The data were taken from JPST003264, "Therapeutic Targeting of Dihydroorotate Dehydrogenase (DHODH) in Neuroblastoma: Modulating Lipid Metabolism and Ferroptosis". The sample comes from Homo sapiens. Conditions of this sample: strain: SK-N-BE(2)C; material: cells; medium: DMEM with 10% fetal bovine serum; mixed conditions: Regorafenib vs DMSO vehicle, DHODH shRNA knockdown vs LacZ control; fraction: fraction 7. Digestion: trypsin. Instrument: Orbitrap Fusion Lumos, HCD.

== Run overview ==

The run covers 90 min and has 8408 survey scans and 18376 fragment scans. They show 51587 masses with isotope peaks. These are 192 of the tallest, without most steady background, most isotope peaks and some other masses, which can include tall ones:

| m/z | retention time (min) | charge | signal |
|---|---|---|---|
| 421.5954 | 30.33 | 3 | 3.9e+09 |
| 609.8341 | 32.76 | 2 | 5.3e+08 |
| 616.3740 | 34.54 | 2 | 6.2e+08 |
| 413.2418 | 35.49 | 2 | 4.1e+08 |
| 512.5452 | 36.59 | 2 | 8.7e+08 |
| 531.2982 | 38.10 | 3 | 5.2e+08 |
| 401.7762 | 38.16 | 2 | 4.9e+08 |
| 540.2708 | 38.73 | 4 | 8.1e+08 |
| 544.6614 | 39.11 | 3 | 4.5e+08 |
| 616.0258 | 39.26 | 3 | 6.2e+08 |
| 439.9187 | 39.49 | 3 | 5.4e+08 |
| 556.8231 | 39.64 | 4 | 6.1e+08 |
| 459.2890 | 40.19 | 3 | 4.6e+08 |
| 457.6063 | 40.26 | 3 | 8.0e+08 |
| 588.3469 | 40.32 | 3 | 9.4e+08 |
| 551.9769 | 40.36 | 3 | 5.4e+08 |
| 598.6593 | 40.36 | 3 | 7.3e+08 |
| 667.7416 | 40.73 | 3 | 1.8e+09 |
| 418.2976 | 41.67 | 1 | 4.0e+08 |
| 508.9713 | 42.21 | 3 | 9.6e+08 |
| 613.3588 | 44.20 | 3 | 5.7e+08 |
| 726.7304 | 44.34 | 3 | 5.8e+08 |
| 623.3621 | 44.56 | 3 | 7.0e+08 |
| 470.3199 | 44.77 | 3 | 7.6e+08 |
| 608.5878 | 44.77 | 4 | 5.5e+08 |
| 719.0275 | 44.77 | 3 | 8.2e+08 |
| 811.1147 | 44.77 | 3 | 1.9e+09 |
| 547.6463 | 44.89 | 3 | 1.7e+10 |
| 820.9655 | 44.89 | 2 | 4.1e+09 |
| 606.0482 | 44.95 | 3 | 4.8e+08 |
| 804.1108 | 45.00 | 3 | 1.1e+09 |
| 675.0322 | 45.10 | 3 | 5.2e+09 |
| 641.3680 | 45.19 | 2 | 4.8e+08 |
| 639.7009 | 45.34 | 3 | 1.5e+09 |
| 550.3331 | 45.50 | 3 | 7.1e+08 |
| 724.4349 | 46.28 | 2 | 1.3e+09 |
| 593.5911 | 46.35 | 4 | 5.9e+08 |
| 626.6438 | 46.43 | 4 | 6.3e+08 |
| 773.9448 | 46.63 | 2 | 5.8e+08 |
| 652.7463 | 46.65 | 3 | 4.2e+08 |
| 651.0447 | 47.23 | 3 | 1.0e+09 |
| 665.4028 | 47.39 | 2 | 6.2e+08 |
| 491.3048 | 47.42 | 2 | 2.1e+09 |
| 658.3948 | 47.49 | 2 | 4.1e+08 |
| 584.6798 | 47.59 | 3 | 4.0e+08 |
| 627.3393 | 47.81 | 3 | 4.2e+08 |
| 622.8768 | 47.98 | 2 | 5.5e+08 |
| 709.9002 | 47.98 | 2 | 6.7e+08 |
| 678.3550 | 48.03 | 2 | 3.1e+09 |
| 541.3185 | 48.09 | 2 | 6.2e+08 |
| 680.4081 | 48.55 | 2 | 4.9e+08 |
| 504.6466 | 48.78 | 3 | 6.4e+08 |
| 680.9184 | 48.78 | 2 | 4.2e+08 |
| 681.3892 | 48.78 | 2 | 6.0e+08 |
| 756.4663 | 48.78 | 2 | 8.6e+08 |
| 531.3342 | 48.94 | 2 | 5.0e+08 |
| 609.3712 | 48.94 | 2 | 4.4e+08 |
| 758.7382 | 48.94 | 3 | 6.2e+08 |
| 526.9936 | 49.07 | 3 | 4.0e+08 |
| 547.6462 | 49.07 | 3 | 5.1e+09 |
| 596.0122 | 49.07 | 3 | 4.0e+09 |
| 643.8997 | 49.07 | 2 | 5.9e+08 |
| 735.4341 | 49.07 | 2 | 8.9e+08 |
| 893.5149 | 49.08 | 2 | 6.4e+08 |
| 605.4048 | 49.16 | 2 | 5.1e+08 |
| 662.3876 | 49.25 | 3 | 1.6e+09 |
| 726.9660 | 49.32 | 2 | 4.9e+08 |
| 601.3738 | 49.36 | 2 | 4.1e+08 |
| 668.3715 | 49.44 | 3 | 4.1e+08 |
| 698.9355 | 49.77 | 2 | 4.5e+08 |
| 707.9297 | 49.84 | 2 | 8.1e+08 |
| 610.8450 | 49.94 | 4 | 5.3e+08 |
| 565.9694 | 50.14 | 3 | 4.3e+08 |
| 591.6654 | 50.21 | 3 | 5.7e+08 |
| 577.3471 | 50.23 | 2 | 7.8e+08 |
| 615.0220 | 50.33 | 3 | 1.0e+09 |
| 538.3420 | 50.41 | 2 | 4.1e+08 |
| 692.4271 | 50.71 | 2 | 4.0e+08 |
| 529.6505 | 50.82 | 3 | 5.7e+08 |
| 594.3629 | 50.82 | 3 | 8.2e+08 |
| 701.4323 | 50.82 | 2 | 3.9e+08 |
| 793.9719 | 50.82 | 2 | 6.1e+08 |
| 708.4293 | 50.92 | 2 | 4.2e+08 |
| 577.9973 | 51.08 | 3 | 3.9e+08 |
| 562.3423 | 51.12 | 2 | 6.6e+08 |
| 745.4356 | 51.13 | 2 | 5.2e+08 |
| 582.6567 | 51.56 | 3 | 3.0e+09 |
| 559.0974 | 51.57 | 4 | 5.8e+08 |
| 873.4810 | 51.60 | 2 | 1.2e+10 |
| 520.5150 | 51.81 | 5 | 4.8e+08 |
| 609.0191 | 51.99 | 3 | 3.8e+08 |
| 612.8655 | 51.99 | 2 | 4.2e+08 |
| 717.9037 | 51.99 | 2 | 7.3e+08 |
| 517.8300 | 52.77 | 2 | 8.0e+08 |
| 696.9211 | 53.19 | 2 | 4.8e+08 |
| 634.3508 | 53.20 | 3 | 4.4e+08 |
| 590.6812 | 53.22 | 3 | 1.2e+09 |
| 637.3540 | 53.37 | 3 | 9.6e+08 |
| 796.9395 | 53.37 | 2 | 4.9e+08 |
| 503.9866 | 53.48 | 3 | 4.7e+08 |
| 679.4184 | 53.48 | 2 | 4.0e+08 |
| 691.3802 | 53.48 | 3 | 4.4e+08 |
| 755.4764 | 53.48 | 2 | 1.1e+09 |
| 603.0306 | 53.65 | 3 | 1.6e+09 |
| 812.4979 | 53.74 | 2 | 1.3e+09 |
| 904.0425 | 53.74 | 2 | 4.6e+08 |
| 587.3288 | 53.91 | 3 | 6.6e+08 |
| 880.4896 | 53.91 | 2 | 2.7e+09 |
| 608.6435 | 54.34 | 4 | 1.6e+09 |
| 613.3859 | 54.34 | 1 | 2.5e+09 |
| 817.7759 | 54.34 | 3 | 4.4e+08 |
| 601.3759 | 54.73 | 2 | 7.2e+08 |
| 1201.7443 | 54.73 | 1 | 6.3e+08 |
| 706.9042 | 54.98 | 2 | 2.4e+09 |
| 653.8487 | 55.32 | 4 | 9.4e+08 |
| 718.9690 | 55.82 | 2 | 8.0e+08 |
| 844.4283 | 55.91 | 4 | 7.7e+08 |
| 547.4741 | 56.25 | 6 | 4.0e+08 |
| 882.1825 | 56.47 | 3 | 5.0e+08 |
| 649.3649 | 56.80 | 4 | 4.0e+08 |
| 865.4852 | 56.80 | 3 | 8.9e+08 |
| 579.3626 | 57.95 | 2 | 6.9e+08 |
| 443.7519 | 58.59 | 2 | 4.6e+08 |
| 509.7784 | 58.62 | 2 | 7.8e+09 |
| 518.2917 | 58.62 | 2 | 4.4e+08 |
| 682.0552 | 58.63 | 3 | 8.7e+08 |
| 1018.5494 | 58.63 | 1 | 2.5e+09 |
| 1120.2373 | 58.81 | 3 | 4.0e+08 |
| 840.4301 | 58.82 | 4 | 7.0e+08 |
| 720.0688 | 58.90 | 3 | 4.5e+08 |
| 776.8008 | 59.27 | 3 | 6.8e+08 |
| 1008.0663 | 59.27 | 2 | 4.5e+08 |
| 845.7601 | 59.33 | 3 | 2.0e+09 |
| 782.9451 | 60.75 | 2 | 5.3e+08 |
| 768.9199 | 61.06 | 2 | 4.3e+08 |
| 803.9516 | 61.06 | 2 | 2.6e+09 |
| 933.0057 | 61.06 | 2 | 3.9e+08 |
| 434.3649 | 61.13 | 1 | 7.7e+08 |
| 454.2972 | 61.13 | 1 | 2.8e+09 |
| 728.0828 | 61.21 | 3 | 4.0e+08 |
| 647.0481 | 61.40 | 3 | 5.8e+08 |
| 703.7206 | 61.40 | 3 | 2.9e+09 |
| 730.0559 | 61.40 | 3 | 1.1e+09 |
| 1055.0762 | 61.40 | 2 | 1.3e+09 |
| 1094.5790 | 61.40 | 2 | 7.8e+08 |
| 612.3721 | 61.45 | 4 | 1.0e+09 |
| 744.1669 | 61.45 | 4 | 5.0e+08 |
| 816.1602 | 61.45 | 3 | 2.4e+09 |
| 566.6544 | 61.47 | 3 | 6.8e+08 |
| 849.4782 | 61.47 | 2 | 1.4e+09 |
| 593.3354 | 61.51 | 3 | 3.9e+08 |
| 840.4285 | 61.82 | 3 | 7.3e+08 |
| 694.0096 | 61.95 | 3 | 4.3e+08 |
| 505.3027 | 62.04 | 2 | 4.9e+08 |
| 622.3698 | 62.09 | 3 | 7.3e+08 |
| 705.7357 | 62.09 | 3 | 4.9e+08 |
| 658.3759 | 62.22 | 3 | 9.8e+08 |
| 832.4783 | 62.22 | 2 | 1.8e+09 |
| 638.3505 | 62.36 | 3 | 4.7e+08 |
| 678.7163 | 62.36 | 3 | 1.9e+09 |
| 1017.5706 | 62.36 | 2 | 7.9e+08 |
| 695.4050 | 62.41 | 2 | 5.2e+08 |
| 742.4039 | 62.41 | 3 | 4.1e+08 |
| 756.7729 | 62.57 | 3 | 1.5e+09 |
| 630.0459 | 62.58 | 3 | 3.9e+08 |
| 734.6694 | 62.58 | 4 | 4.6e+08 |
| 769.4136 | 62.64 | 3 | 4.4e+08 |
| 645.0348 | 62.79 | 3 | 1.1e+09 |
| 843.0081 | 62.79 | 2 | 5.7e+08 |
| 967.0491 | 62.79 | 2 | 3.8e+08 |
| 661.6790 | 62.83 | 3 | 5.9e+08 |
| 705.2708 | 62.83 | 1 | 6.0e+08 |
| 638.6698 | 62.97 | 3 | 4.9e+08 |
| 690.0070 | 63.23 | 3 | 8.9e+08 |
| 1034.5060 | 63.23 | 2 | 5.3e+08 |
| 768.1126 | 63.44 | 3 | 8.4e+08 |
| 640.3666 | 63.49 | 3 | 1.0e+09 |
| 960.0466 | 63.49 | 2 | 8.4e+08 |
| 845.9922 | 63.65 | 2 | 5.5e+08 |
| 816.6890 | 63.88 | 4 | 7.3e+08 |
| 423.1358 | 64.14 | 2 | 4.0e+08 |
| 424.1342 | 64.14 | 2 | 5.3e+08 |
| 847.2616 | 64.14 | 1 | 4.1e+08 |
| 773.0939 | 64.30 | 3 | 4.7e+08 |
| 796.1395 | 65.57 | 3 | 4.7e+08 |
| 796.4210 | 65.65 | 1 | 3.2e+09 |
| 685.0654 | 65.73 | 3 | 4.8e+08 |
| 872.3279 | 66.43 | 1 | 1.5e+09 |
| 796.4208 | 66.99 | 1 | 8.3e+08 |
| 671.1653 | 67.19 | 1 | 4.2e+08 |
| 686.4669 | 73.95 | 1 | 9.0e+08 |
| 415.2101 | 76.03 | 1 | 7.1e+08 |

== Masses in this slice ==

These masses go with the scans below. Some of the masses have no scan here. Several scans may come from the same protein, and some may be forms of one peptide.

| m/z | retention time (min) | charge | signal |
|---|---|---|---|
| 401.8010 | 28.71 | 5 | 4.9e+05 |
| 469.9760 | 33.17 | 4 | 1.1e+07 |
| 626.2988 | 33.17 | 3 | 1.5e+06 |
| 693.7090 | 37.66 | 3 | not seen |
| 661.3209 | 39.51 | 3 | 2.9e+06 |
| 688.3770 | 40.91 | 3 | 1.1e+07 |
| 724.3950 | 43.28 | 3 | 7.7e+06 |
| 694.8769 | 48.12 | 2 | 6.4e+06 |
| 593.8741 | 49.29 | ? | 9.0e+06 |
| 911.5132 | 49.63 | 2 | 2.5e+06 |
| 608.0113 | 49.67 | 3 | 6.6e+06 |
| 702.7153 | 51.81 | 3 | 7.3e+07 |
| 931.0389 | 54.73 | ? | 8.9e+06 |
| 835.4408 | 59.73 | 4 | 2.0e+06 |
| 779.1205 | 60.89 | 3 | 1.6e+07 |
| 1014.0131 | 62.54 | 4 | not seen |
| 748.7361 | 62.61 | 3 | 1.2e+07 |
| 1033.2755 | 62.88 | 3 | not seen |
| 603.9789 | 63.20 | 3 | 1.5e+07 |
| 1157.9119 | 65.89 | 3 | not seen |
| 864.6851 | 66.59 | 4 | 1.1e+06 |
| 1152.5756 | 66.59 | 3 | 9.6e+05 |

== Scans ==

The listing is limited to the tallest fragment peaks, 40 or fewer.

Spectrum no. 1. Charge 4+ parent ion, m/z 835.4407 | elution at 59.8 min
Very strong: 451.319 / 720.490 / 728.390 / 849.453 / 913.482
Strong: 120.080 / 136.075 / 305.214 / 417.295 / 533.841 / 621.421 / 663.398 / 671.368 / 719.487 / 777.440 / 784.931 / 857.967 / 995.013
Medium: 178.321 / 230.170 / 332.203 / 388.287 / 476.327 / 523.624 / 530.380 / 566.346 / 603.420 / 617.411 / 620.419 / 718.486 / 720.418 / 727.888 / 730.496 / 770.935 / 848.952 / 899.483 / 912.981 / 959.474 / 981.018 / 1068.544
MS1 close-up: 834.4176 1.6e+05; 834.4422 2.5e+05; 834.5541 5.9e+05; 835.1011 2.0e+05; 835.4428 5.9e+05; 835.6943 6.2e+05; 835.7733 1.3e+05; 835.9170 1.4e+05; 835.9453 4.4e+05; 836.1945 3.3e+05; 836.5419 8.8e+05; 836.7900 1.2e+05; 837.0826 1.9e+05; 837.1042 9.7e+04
Fragment ions: 451.319 [y1 +K[TMTpro]] | 566.346 [y2 +D] | 663.398 [y3 +P] | 332.203 [y3++] | 720.418 [y4 +G] | 777.440 [y5 +G] | 476.327 [b3++ +[TMTpro]-TK[TMTpro]I] | 533.841 [b4++ +D] | 671.368 [b6++ +C[Carbamidomethyl]D] | 728.390 [b7++ +N] | 784.931 [b8++ +L] | 849.453 [b9++ +E] | 913.482 [b10++ +Q] | 995.013 [b11++ +Y] | 1068.544 [b12++ +F] | 120.080 [immonium F] | 136.075 [immonium Y] | 305.214 [tag ion]
Possible sequences:
* [TMTpro]-TK[TMTpro]IDC[Carbamidomethyl]DNLEQYFIQQGGGPDK[TMTpro] (confidence 0.99)
Protein: ATP-dependent RNA helicase DDX1 (DDX1, Q92499)

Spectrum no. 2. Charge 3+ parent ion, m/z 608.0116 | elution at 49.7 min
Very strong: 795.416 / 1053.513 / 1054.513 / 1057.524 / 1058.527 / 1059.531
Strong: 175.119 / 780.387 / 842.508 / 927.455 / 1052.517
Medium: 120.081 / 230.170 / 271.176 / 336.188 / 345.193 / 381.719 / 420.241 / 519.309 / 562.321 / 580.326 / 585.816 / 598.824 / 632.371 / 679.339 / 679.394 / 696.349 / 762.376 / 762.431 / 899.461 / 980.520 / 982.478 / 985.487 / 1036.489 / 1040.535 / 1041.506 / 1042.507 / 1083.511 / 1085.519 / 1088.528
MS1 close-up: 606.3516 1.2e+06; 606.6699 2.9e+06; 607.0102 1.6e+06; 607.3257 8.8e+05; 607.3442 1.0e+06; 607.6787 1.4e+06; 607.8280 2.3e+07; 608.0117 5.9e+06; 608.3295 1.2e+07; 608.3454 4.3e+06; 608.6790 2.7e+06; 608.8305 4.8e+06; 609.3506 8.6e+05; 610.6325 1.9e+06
Fragment ions: 175.119 [y1 +R] | 632.371 [y6] | 842.508 [y8 +PI] | 580.326 [b3 +[TMTpro]-SST] | 679.394 [b4 +V] | 980.520 [b7 +TEA] | 562.321 [b3-H2O] | 762.431 [b5-H2O]
Possible sequences:
* [TMTpro]-SSTVTEAPIAVVTSR (confidence 0.90)
Protein: Serine/threonine-protein kinase Nek9 (NEK9, Q8TD19)
Another precursor seems to contribute: [TMTpro]-DVC[Carbamidomethyl]TFLR/2 at m/z 607.83, with 519.309 [b2] | 679.339 [b3] | 696.349 [y5] | 780.387 [b4] | 795.416 [y6] | 927.455 [b5] | 1040.535 [b6]

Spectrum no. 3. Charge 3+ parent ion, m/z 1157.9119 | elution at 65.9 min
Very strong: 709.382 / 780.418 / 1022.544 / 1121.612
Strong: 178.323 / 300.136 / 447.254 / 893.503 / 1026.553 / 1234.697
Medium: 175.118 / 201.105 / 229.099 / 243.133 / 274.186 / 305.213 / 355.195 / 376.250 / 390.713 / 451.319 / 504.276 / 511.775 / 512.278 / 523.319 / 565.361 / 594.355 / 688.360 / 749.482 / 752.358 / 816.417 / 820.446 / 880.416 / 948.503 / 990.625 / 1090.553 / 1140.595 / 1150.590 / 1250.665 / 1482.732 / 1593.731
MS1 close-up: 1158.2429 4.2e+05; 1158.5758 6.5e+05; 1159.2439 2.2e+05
Fragment ions: 175.118 [y1 +R] | 274.186 [y2 +V] | 504.276 [y4 +TE] | 752.358 [y6 +TM[Oxidation]] | 880.416 [y7 +Q] | 1090.553 [y9 +PI] | 1593.731 [y14] | 376.250 [b1 +[TMTpro]-A] | 523.319 [b2 +F] | 594.355 [b3 +A] | 709.382 [b4 +D] | 780.418 [b5 +A] | 893.503 [b6 +L] | 1022.544 [b7 +E] | 1121.612 [b8 +V] | 1234.697 [b9 +I] | 688.360 [y6-CH4SO] | 816.417 [y7-CH4SO] | 1026.553 [y9-CH4SO] | 1140.595 [y10-CH4SO] | 243.133 [internal LE] | 305.213 [tag ion]
Possible sequences:
* [TMTpro]-AFADALEVIPM[Oxidation]ALSENSGMNPIQTM[Oxidation]TEVR (confidence 0.85)
* [TMTpro]-AFADALEVIPMALSENSGM[Oxidation]NPIQTM[Oxidation]TEVR (confidence 0.10)
Positional isomers that this scan does not fully resolve.
Protein: T-complex protein 1 subunit epsilon (CCT5, P48643)

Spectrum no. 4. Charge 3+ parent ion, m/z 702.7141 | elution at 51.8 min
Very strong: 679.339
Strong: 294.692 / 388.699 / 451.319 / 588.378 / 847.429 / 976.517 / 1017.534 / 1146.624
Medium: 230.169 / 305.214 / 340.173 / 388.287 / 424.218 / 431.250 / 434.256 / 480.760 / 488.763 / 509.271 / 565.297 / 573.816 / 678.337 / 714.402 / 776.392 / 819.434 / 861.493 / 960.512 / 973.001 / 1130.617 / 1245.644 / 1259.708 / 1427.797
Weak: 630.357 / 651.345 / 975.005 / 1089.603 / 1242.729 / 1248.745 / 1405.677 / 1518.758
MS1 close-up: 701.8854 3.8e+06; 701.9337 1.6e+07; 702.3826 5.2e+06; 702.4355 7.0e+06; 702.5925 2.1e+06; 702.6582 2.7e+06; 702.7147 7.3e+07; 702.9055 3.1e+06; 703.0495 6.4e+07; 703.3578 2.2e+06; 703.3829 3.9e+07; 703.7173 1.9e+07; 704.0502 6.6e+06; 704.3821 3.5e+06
Fragment ions: 451.319 [y1 +K[TMTpro]] | 588.378 [y2 +H] | 294.692 [y2++] | 861.493 [y4 +C[Carbamidomethyl]L] | 431.250 [y4++] | 976.517 [y5 +D] | 488.763 [y5++] | 1089.603 [y6 +I] | 1146.624 [y7 +G] | 573.816 [y7++] | 1259.708 [y8 +L] | 630.357 [y8++] | 1427.797 [y10 +PA] | 714.402 [y10++] | 434.256 [b1 +[TMTpro]-E] | 565.297 [b2 +M] | 679.339 [b3 +N] | 776.392 [b4 +P] | 847.429 [b5 +A] | 960.512 [b6 +L] | 1017.534 [b7 +G] | 1130.617 [b8 +I] | 1245.644 [b9 +D] | 1405.677 [b10 +C[Carbamidomethyl]] | 1518.758 [b11 +L] | 651.345 [a3] | 819.434 [a5] | 305.214 [tag ion]
Possible sequences:
* [TMTpro]-EMNPALGIDC[Carbamidomethyl]LHK[TMTpro] (confidence 0.99)
Protein: T-complex protein 1 subunit epsilon (CCT5, P48643)

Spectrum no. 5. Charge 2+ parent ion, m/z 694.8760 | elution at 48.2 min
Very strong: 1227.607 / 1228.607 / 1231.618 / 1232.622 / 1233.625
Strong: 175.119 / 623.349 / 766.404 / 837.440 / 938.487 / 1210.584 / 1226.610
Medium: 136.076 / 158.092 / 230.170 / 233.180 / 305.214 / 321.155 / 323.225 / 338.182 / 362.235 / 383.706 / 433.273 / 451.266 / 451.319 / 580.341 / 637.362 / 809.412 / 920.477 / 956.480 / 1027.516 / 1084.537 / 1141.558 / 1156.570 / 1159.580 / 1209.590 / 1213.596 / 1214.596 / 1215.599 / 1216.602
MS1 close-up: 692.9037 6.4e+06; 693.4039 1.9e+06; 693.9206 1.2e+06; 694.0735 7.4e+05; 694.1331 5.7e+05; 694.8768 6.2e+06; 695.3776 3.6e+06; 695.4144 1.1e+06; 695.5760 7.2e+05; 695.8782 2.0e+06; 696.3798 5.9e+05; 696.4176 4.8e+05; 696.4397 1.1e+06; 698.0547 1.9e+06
Fragment ions: 175.119 [y1 +R] | 338.182 [y2 +Y] | 451.266 [y3 +L] | 623.349 [y5 +AT] | 809.412 [y7 +GE] | 956.480 [y8 +F] | 1027.516 [y9 +A] | 362.235 [b1 +[TMTpro]-G] | 433.273 [b2 +A] | 580.341 [b3 +F] | 637.362 [b4 +G] | 766.404 [b5 +E] | 837.440 [b6 +A] | 938.487 [b7 +T] | 158.092 [y1-NH3] | 321.155 [y2-NH3] | 920.477 [b7-H2O] | 136.076 [immonium Y] | 305.214 [tag ion]
Possible sequences:
* [TMTpro]-GAFGEATLYR (confidence 0.99)
Protein: Serine/threonine-protein kinase Nek9 (NEK9, Q8TD19)

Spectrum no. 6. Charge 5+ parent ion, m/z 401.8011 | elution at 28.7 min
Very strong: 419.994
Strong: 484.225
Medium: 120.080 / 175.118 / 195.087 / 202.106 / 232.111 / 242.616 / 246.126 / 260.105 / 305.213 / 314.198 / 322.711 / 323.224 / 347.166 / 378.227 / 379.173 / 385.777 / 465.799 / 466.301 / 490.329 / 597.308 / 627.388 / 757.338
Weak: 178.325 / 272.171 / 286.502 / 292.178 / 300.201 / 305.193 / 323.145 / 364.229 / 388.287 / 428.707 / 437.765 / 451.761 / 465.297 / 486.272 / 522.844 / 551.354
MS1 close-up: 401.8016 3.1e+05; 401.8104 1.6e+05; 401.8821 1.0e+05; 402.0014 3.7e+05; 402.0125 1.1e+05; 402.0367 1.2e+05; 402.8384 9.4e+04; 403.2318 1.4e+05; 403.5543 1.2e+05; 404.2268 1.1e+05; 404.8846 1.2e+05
Fragment ions: 175.118 [y1 +R] | 347.166 [y3 +GD] | 484.225 [y4 +H] | 242.616 [y4++] | 597.308 [y5 +L] | 757.338 [y6 +C[Carbamidomethyl]] | 379.173 [y6++] | 428.707 [y7++ +V] | 490.329 [b2 +K[TMTpro]G] | 627.388 [b3 +H] | 314.198 [b3++] | 378.227 [b4++ +Q] | 451.761 [b5++ +F] | 305.193 [b3-H2O++] | 486.272 [b6-H2O++] | 195.087 [internal GH] | 232.111 [internal C[Carbamidomethyl]V-CO] | 260.105 [internal C[Carbamidomethyl]V] | 323.145 [internal GHQ] | 120.080 [immonium F] | 305.213 [tag ion]
Possible sequences:
* K[TMTpro]GHQFSC[Carbamidomethyl]VC[Carbamidomethyl]LHGDR (confidence 0.90)
* [TMTpro]-KGHQFSC[Carbamidomethyl]VC[Carbamidomethyl]LHGDR (confidence 0.10)
Positional isomers that this scan does not fully resolve.
Protein: ATP-dependent RNA helicase DDX1 (DDX1, Q92499)

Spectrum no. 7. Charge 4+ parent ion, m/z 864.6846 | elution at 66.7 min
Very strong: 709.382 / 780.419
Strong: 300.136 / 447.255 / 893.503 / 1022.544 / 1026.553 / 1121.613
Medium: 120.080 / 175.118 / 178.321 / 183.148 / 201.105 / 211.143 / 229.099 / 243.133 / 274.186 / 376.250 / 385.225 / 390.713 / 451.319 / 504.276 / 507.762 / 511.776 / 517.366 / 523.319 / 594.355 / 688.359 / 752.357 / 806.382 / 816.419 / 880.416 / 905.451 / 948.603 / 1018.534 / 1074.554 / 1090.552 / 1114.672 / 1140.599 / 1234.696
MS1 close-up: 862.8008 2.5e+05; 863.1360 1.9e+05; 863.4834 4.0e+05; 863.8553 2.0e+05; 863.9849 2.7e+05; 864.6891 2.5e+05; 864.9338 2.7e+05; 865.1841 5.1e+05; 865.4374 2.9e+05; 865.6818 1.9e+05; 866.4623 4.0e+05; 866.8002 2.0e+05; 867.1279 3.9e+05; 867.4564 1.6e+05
Relative to scan 3, the neutral mass is about 16.00 Da lighter. Recurring here: scan 3's b8, b9, y1, y2, y4, y6, y7 and y9.
Fragment ions: 175.118 [y1 +R] | 274.186 [y2 +V] | 504.276 [y4 +TE] | 752.357 [y6 +TM[Oxidation]] | 880.416 [y7 +Q] | 1090.552 [y9 +PI] | 376.250 [b1 +[TMTpro]-A] | 523.319 [b2 +F] | 594.355 [b3 +A] | 709.382 [b4 +D] | 780.419 [b5 +A] | 893.503 [b6 +L] | 1022.544 [b7 +E] | 1121.613 [b8 +V] | 1234.696 [b9 +I] | 688.359 [y6-CH4SO] | 816.419 [y7-CH4SO] | 1026.553 [y9-CH4SO] | 1140.599 [y10-CH4SO] | 183.148 [internal IP-CO] | 201.105 [internal PM-CO] | 211.143 [internal IP] | 229.099 [internal PM] | 243.133 [internal LE] | 300.136 [internal PMA] | 120.080 [immonium F]
Possible sequences:
* [TMTpro]-AFADALEVIPMALSENSGMNPIQTM[Oxidation]TEVR (confidence 0.99)
Protein: T-complex protein 1 subunit epsilon (CCT5, P48643)

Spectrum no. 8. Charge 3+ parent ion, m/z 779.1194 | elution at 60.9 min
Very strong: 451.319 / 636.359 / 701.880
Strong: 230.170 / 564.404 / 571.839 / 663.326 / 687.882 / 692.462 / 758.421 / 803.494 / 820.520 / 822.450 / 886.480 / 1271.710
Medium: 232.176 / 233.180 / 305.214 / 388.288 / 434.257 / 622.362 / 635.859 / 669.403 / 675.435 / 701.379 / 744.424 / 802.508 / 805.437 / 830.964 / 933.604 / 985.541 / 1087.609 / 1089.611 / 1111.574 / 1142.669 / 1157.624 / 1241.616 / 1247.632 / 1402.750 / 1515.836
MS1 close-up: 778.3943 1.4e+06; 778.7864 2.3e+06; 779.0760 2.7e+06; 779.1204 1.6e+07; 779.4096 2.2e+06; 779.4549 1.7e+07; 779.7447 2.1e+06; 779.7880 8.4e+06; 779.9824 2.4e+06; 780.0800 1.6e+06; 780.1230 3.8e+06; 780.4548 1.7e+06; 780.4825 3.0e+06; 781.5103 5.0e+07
Fragment ions: 451.319 [y1 +K[TMTpro]] | 564.404 [y2 +I] | 692.462 [y3 +Q] | 820.520 [y4 +Q] | 933.604 [y5 +I] | 434.257 [b1 +[TMTpro]-E] | 1142.669 [b4 +K[TMTpro]FE] | 571.839 [b4++] | 1271.710 [b5 +E] | 636.359 [b5++] | 1402.750 [b6 +M] | 701.880 [b6++] | 1515.836 [b7 +I] | 758.421 [b7++] | 822.450 [b8++ +Q] | 886.480 [b9++ +Q] | 675.435 [y3-NH3] | 802.508 [y4-H2O] | 803.494 [y4-NH3] | 305.214 [tag ion]
Possible sequences:
* [TMTpro]-EK[TMTpro]FEEMIQQIK[TMTpro] (confidence 0.99)
Protein: T-complex protein 1 subunit epsilon (CCT5, P48643)

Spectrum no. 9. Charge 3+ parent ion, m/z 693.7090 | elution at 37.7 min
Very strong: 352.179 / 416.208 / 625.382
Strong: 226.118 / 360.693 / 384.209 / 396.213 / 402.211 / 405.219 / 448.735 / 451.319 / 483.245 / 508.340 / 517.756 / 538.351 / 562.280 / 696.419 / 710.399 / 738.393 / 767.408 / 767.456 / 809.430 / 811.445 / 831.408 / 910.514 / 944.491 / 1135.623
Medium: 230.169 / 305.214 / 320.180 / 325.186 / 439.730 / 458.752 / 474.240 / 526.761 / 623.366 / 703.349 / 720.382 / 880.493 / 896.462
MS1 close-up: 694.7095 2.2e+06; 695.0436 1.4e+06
Fragment ions: 451.319 [y1 +K[TMTpro]] | 508.340 [y2 +G] | 623.366 [y3 +D] | 710.399 [y4 +S] | 811.445 [y5 +T] | 910.514 [y6 +V] | 1135.623 [y8 +PQ] | 703.349 [b3 +[TMTpro]-M[Oxidation]HN] | 352.179 [b3++] | 831.408 [b4 +Q] | 416.208 [b4++] | 944.491 [b5 +I] | 767.408 [b4-CH4SO] | 880.493 [b5-CH4SO] | 325.186 [internal PQV] | 305.214 [tag ion]
Possible sequences:
* [TMTpro]-M[Oxidation]HNQIPQVTSDGK[TMTpro] (confidence 0.99)
Protein: ATP-dependent RNA helicase DDX1 (DDX1, Q92499)
Another precursor seems to contribute: [TMTpro]-TSTGSASSSAAVAASSK[TMTpro]/3 at m/z 693.38, with 538.351 [y2] | 625.382 [y3] | 696.419 [y4] | 738.393 [b5] | 767.456 [y5] | 809.430 [b6] | 896.462 [b7]

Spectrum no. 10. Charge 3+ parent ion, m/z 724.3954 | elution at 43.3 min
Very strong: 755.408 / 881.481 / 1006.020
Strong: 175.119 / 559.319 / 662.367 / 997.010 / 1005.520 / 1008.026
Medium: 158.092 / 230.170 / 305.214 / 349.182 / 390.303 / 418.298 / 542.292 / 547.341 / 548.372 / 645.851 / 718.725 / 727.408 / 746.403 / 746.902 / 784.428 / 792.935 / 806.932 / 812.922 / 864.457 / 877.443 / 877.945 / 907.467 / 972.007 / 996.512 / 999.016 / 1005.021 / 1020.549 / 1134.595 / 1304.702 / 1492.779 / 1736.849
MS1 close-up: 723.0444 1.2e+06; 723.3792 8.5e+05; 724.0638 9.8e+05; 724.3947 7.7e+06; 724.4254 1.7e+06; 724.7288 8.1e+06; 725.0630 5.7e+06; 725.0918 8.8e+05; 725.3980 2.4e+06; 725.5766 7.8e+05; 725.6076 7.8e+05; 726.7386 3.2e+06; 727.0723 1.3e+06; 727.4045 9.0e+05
Fragment ions: 175.119 [y1 +R] | 349.182 [y3 +SS] | 559.319 [y5 +PL] | 727.408 [y7 +PA] | 784.428 [y8 +G] | 881.481 [y9 +P] | 755.408 [y15++] | 812.922 [y16++ +D] | 877.443 [y17++ +E] | 418.298 [b1 +[TMTpro]-I] | 547.341 [b2 +E] | 662.367 [b3 +D] | 907.467 [b6 +STG] | 1020.549 [b7 +L] | 1134.595 [b8 +N] | 645.851 [b9++ +R] | 806.932 [b13++] | 158.092 [y1-NH3] | 542.292 [y5-NH3] | 864.457 [y9-NH3] | 1304.702 [y13-NH3] | 1492.779 [y15-NH3] | 746.403 [y15-H2O++] | 746.902 [y15-NH3++] | 1736.849 [y17-NH3] | 390.303 [a1] | 718.725 [prec-NH3+++] | 305.214 [tag ion] | 877.945 [y17++ 13C]
Possible sequences:
* [TMTpro]-IEDSTGLNRPGPAPLSSR (confidence 0.99)
Protein: Ribosome quality control complex subunit TCF25 (TCF25, Q9BQ70)

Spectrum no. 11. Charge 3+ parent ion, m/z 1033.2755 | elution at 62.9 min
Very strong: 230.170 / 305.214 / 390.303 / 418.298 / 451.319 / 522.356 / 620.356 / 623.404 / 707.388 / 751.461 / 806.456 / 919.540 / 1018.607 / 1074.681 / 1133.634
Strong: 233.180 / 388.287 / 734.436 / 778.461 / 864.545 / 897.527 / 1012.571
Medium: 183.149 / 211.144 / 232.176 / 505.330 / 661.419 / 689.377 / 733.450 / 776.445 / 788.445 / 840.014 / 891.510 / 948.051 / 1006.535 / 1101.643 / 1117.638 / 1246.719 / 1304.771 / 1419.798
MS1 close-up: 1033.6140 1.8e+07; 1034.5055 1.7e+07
Fragment ions: 451.319 [y1 +K[TMTpro]] | 522.356 [y2 +A] | 623.404 [y3 +T] | 751.461 [y4 +Q] | 864.545 [y5 +I] | 1074.681 [y7 +PL] | 1304.771 [y9 +TE] | 1419.798 [y10 +D] | 418.298 [b1 +[TMTpro]-I] | 505.330 [b2 +S] | 620.356 [b3 +D] | 707.388 [b4 +S] | 806.456 [b5 +V] | 919.540 [b6 +L] | 1018.607 [b7 +V] | 1133.634 [b8 +D] | 1246.719 [b9 +I] | 840.014 [b10++ +K[TMTpro]] | 897.527 [b11++ +D] | 948.051 [b12++ +T] | 1012.571 [b13++ +E] | 1117.638 [b15++ +PL] | 733.450 [y4-H2O] | 734.436 [y4-NH3] | 689.377 [b4-H2O] | 788.445 [b5-H2O] | 390.303 [a1] | 778.461 [a5] | 183.149 [internal PL-CO] | 211.144 [internal PL] | 661.419 [internal DIK[TMTpro]] | 776.445 [internal DIK[TMTpro]D] | 305.214 [tag ion]
Possible sequences:
* [TMTpro]-ISDSVLVDIK[TMTpro]DTEPLIQTAK[TMTpro] (confidence 0.99)
Protein: T-complex protein 1 subunit epsilon (CCT5, P48643)

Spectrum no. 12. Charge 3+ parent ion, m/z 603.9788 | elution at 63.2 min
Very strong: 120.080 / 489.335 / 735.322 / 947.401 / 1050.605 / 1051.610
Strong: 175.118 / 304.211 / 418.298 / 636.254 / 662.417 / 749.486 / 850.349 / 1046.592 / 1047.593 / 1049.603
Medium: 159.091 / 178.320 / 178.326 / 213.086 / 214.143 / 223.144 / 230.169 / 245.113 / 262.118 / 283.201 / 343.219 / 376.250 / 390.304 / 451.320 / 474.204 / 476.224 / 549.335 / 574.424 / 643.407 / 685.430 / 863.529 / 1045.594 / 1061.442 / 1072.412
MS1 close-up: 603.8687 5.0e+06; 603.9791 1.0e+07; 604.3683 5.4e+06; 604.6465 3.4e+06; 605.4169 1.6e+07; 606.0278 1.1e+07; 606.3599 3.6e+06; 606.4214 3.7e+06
Fragment ions: 175.118 [y1 +R] | 476.224 [y3 +WD] | 636.254 [y4 +C[Carbamidomethyl]] | 735.322 [y5 +V] | 850.349 [y6 +D] | 947.401 [y7 +P] | 474.204 [y7++] | 1061.442 [y8 +N] | 418.298 [b1 +[TMTpro]-L] | 489.335 [b2 +A] | 749.486 [b4 +LF] | 863.529 [b5 +N] | 390.304 [a1] | 574.424 [a3] | 213.086 [internal PD] | 262.118 [internal FN] | 120.080 [immonium F] | 159.091 [immonium W]
Possible sequences:
* [TMTpro]-LALFNPDVC[Carbamidomethyl]WDR (confidence 0.99)
Protein: Cytochrome c oxidase subunit NDUFA4 (NDUFA4, O00483)

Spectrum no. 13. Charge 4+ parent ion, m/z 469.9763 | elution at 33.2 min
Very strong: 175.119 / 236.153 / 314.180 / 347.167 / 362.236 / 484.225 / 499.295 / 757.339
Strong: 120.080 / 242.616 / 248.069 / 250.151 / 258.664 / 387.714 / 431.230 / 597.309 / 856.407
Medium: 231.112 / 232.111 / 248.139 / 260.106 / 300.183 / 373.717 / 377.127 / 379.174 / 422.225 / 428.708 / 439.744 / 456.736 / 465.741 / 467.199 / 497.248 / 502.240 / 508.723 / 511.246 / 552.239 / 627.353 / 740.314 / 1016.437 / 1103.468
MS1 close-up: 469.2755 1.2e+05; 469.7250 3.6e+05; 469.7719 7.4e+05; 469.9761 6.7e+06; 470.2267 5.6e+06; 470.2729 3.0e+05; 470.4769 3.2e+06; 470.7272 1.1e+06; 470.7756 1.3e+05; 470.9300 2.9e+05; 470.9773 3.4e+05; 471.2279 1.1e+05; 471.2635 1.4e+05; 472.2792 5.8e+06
Against scan 6, the neutral mass is about 128.09 Da lighter. Shared peaks include scan 6's y1, y3, y4, y4++, y5, y6, y6++ and y7++. Moved by the same mass, divided by the ion's charge: that scan's b2 to 362.236 (b1 here), b3 to 499.295 (b2 here), b3++ to 250.151 (b2++ here), b4++ to 314.180 (b3++ here), b5++ to 387.714 (b4++ here).
Fragment ions: 175.119 [y1 +R] | 347.167 [y3 +GD] | 484.225 [y4 +H] | 242.616 [y4++] | 597.309 [y5 +L] | 757.339 [y6 +C[Carbamidomethyl]] | 379.174 [y6++] | 856.407 [y7 +V] | 428.708 [y7++] | 1016.437 [y8 +C[Carbamidomethyl]] | 508.723 [y8++] | 1103.468 [y9 +S] | 552.239 [y9++] | 362.236 [b1 +[TMTpro]-G] | 499.295 [b2 +H] | 250.151 [b2++] | 627.353 [b3 +Q] | 314.180 [b3++] | 387.714 [b4++ +F] | 431.230 [b5++ +S] | 511.246 [b6++ +C[Carbamidomethyl]] | 467.199 [y4-NH3] | 740.314 [y6-NH3] | 422.225 [b5-H2O++] | 502.240 [b6-H2O++] | 232.111 [internal C[Carbamidomethyl]V-CO] | 248.069 [internal SC[Carbamidomethyl]] | 260.106 [internal C[Carbamidomethyl]V] | 120.080 [immonium F]
Possible sequences:
* [TMTpro]-GHQFSC[Carbamidomethyl]VC[Carbamidomethyl]LHGDR (confidence 0.99)
Protein: ATP-dependent RNA helicase DDX1 (DDX1, Q92499)

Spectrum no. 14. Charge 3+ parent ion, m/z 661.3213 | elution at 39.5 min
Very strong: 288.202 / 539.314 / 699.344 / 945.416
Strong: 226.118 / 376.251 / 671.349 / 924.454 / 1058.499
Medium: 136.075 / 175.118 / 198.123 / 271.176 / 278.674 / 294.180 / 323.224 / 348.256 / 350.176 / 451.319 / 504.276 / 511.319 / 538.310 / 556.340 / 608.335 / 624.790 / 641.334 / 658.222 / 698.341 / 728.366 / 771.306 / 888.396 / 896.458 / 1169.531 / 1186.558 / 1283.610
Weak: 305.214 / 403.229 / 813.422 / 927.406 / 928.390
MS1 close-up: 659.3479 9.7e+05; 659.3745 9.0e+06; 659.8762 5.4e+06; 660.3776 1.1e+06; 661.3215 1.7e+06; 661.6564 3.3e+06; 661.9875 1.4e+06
Fragment ions: 175.118 [y1 +R] | 288.202 [y2 +I] | 403.229 [y3 +D] | 504.276 [y4 +T] | 641.334 [y5 +H] | 728.366 [y6 +S] | 888.396 [y7 +C[Carbamidomethyl]] | 945.416 [y8 +G] | 1058.499 [y9 +I] | 1186.558 [y10 +Q] | 1283.610 [y11 +P] | 376.251 [b1 +[TMTpro]-A] | 539.314 [b2 +Y] | 699.344 [b3 +C[Carbamidomethyl]] | 924.454 [b5 +PQ] | 271.176 [y2-NH3] | 927.406 [y8-H2O] | 928.390 [y8-NH3] | 1169.531 [y10-NH3] | 348.256 [a1] | 511.319 [a2] | 671.349 [a3] | 896.458 [a5] | 198.123 [internal PQ-CO] | 226.118 [internal PQ] | 136.075 [immonium Y] | 305.214 [tag ion]
Possible sequences:
* [TMTpro]-AYC[Carbamidomethyl]PQIGC[Carbamidomethyl]SHTDIR (confidence 0.99)
Protein: E3 SUMO-protein ligase NSE2 (NSMCE2, Q96MF7)

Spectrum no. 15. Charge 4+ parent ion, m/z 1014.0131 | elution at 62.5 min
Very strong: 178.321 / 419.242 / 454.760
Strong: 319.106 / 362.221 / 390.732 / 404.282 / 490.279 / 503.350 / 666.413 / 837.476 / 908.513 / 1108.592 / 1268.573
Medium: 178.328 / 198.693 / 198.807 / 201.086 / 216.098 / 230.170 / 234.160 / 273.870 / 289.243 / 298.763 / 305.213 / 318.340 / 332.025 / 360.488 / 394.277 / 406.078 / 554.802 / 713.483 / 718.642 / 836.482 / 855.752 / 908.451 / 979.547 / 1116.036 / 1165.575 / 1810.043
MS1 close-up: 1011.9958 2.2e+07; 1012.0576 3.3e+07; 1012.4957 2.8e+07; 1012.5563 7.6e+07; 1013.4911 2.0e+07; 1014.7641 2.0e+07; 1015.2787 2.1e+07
Fragment ions: 1268.573 [y10] | 908.451 [y12++ +DK[TMTpro]] | 1116.036 [y16++] | 1165.575 [y17++ +V] | 404.282 [b1 +[TMTpro]-V] | 503.350 [b2 +V] | 666.413 [b3 +Y] | 837.476 [b6 +GGG] | 908.513 [b7 +A] | 979.547 [b8 +A] | 1108.592 [b9 +E] | 319.106 [internal SC[Carbamidomethyl]A] | 305.213 [tag ion]
Possible sequences:
* [TMTpro]-VVYGGGAAEISC[Carbamidomethyl]ALAVSQEADK[TMTpro]C[Carbamidomethyl]PTLEQYAMR (confidence 0.90)
Protein: T-complex protein 1 subunit epsilon (CCT5, P48643)

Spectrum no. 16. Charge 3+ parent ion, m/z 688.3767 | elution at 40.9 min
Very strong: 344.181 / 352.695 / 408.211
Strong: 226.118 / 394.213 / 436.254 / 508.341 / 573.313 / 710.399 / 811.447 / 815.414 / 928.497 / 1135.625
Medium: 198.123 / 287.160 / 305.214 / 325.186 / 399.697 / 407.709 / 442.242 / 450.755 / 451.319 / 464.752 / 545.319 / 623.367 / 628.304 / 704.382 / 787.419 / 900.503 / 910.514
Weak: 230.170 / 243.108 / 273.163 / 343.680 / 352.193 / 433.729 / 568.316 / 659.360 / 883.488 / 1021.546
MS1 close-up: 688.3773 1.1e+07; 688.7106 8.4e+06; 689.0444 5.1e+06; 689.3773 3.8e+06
Relative to scan 9, the neutral mass is about 16.00 Da lighter. Shared peaks include that scan's y1, y2, y3, y4, y5, y6 and y8. Moved by the same mass, divided by the ion's charge: scan 9's b3++ to 344.181, b4 to 815.414, b4++ to 408.211, b5 to 928.497.
Fragment ions: 451.319 [y1 +K[TMTpro]] | 508.341 [y2 +G] | 623.367 [y3 +D] | 710.399 [y4 +S] | 811.447 [y5 +T] | 910.514 [y6 +V] | 1135.625 [y8 +PQ] | 568.316 [y8++] | 436.254 [b1 +[TMTpro]-M] | 573.313 [b2 +H] | 287.160 [b2++] | 344.181 [b3++ +N] | 815.414 [b4 +Q] | 408.211 [b4++] | 928.497 [b5 +I] | 464.752 [b5++] | 1021.546 [y7-NH3] | 399.697 [b4-NH3++] | 545.319 [a2] | 659.360 [a3] | 787.419 [a4] | 900.503 [a5] | 198.123 [internal PQ-CO] | 226.118 [internal PQ] | 243.108 [internal NQ] | 325.186 [internal PQV] | 305.214 [tag ion]
Possible sequences:
* [TMTpro]-MHNQIPQVTSDGK[TMTpro] (confidence 0.99)
Protein: ATP-dependent RNA helicase DDX1 (DDX1, Q92499)

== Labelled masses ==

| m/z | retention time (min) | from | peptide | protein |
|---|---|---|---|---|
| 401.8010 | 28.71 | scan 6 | K[TMTpro]GHQFSC[Carbamidomethyl]VC[Carbamidomethyl]LHGDR (site uncertain) | DDX1 |
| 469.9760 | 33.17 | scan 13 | [TMTpro]-GHQFSC[Carbamidomethyl]VC[Carbamidomethyl]LHGDR | DDX1 |
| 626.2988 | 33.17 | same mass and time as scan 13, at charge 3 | [TMTpro]-GHQFSC[Carbamidomethyl]VC[Carbamidomethyl]LHGDR | DDX1 |
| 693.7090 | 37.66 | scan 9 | [TMTpro]-M[Oxidation]HNQIPQVTSDGK[TMTpro] | DDX1 |
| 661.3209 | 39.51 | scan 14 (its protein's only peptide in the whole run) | [TMTpro]-AYC[Carbamidomethyl]PQIGC[Carbamidomethyl]SHTDIR | NSMCE2 (rests on one peptide) |
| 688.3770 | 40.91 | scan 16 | [TMTpro]-MHNQIPQVTSDGK[TMTpro] | DDX1 |
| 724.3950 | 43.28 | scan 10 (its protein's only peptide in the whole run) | [TMTpro]-IEDSTGLNRPGPAPLSSR | TCF25 (rests on one peptide) |
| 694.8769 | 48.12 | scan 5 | [TMTpro]-GAFGEATLYR | NEK9 |
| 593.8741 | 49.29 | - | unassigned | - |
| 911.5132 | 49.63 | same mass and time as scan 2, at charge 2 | [TMTpro]-SSTVTEAPIAVVTSR | NEK9 |
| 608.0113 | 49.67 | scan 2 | [TMTpro]-SSTVTEAPIAVVTSR | NEK9 |
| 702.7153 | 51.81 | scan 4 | [TMTpro]-EMNPALGIDC[Carbamidomethyl]LHK[TMTpro] | CCT5 |
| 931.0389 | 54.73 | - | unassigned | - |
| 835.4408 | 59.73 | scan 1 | [TMTpro]-TK[TMTpro]IDC[Carbamidomethyl]DNLEQYFIQQGGGPDK[TMTpro] | DDX1 |
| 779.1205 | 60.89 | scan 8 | [TMTpro]-EK[TMTpro]FEEMIQQIK[TMTpro] | CCT5 |
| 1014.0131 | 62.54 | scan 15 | [TMTpro]-VVYGGGAAEISC[Carbamidomethyl]ALAVSQEADK[TMTpro]C[Carbamidomethyl]PTLEQYAMR | CCT5 |
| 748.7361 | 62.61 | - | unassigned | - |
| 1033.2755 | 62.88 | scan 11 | [TMTpro]-ISDSVLVDIK[TMTpro]DTEPLIQTAK[TMTpro] | CCT5 |
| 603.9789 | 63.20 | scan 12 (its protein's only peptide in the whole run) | [TMTpro]-LALFNPDVC[Carbamidomethyl]WDR | NDUFA4 (rests on one peptide) |
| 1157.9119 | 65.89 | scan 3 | [TMTpro]-AFADALEVIPM[Oxidation]ALSENSGMNPIQTM[Oxidation]TEVR (site uncertain) | CCT5 |
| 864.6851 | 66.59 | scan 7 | [TMTpro]-AFADALEVIPMALSENSGMNPIQTM[Oxidation]TEVR | CCT5 |
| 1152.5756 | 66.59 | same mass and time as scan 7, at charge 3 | [TMTpro]-AFADALEVIPMALSENSGMNPIQTM[Oxidation]TEVR | CCT5 |

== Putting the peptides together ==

- Scans 1, 6, 9, 13 and 16: 4 peptides of ATP-dependent RNA helicase DDX1 (DDX1, Q92499). These scans cover residues 387-399 and 515-549 of its 740 residues.
- Scans 2 and 5: 2 peptides of Serine/threonine-protein kinase Nek9 (NEK9, Q8TD19). These scans cover residues 61-70 and 331-345 of its 979 residues.
- Scans 3, 4, 7, 8, 11 and 15: 5 peptides of T-complex protein 1 subunit epsilon (CCT5, P48643). These scans cover residues 151-170, 283-293, 418-478 and 484-496 of its 541 residues.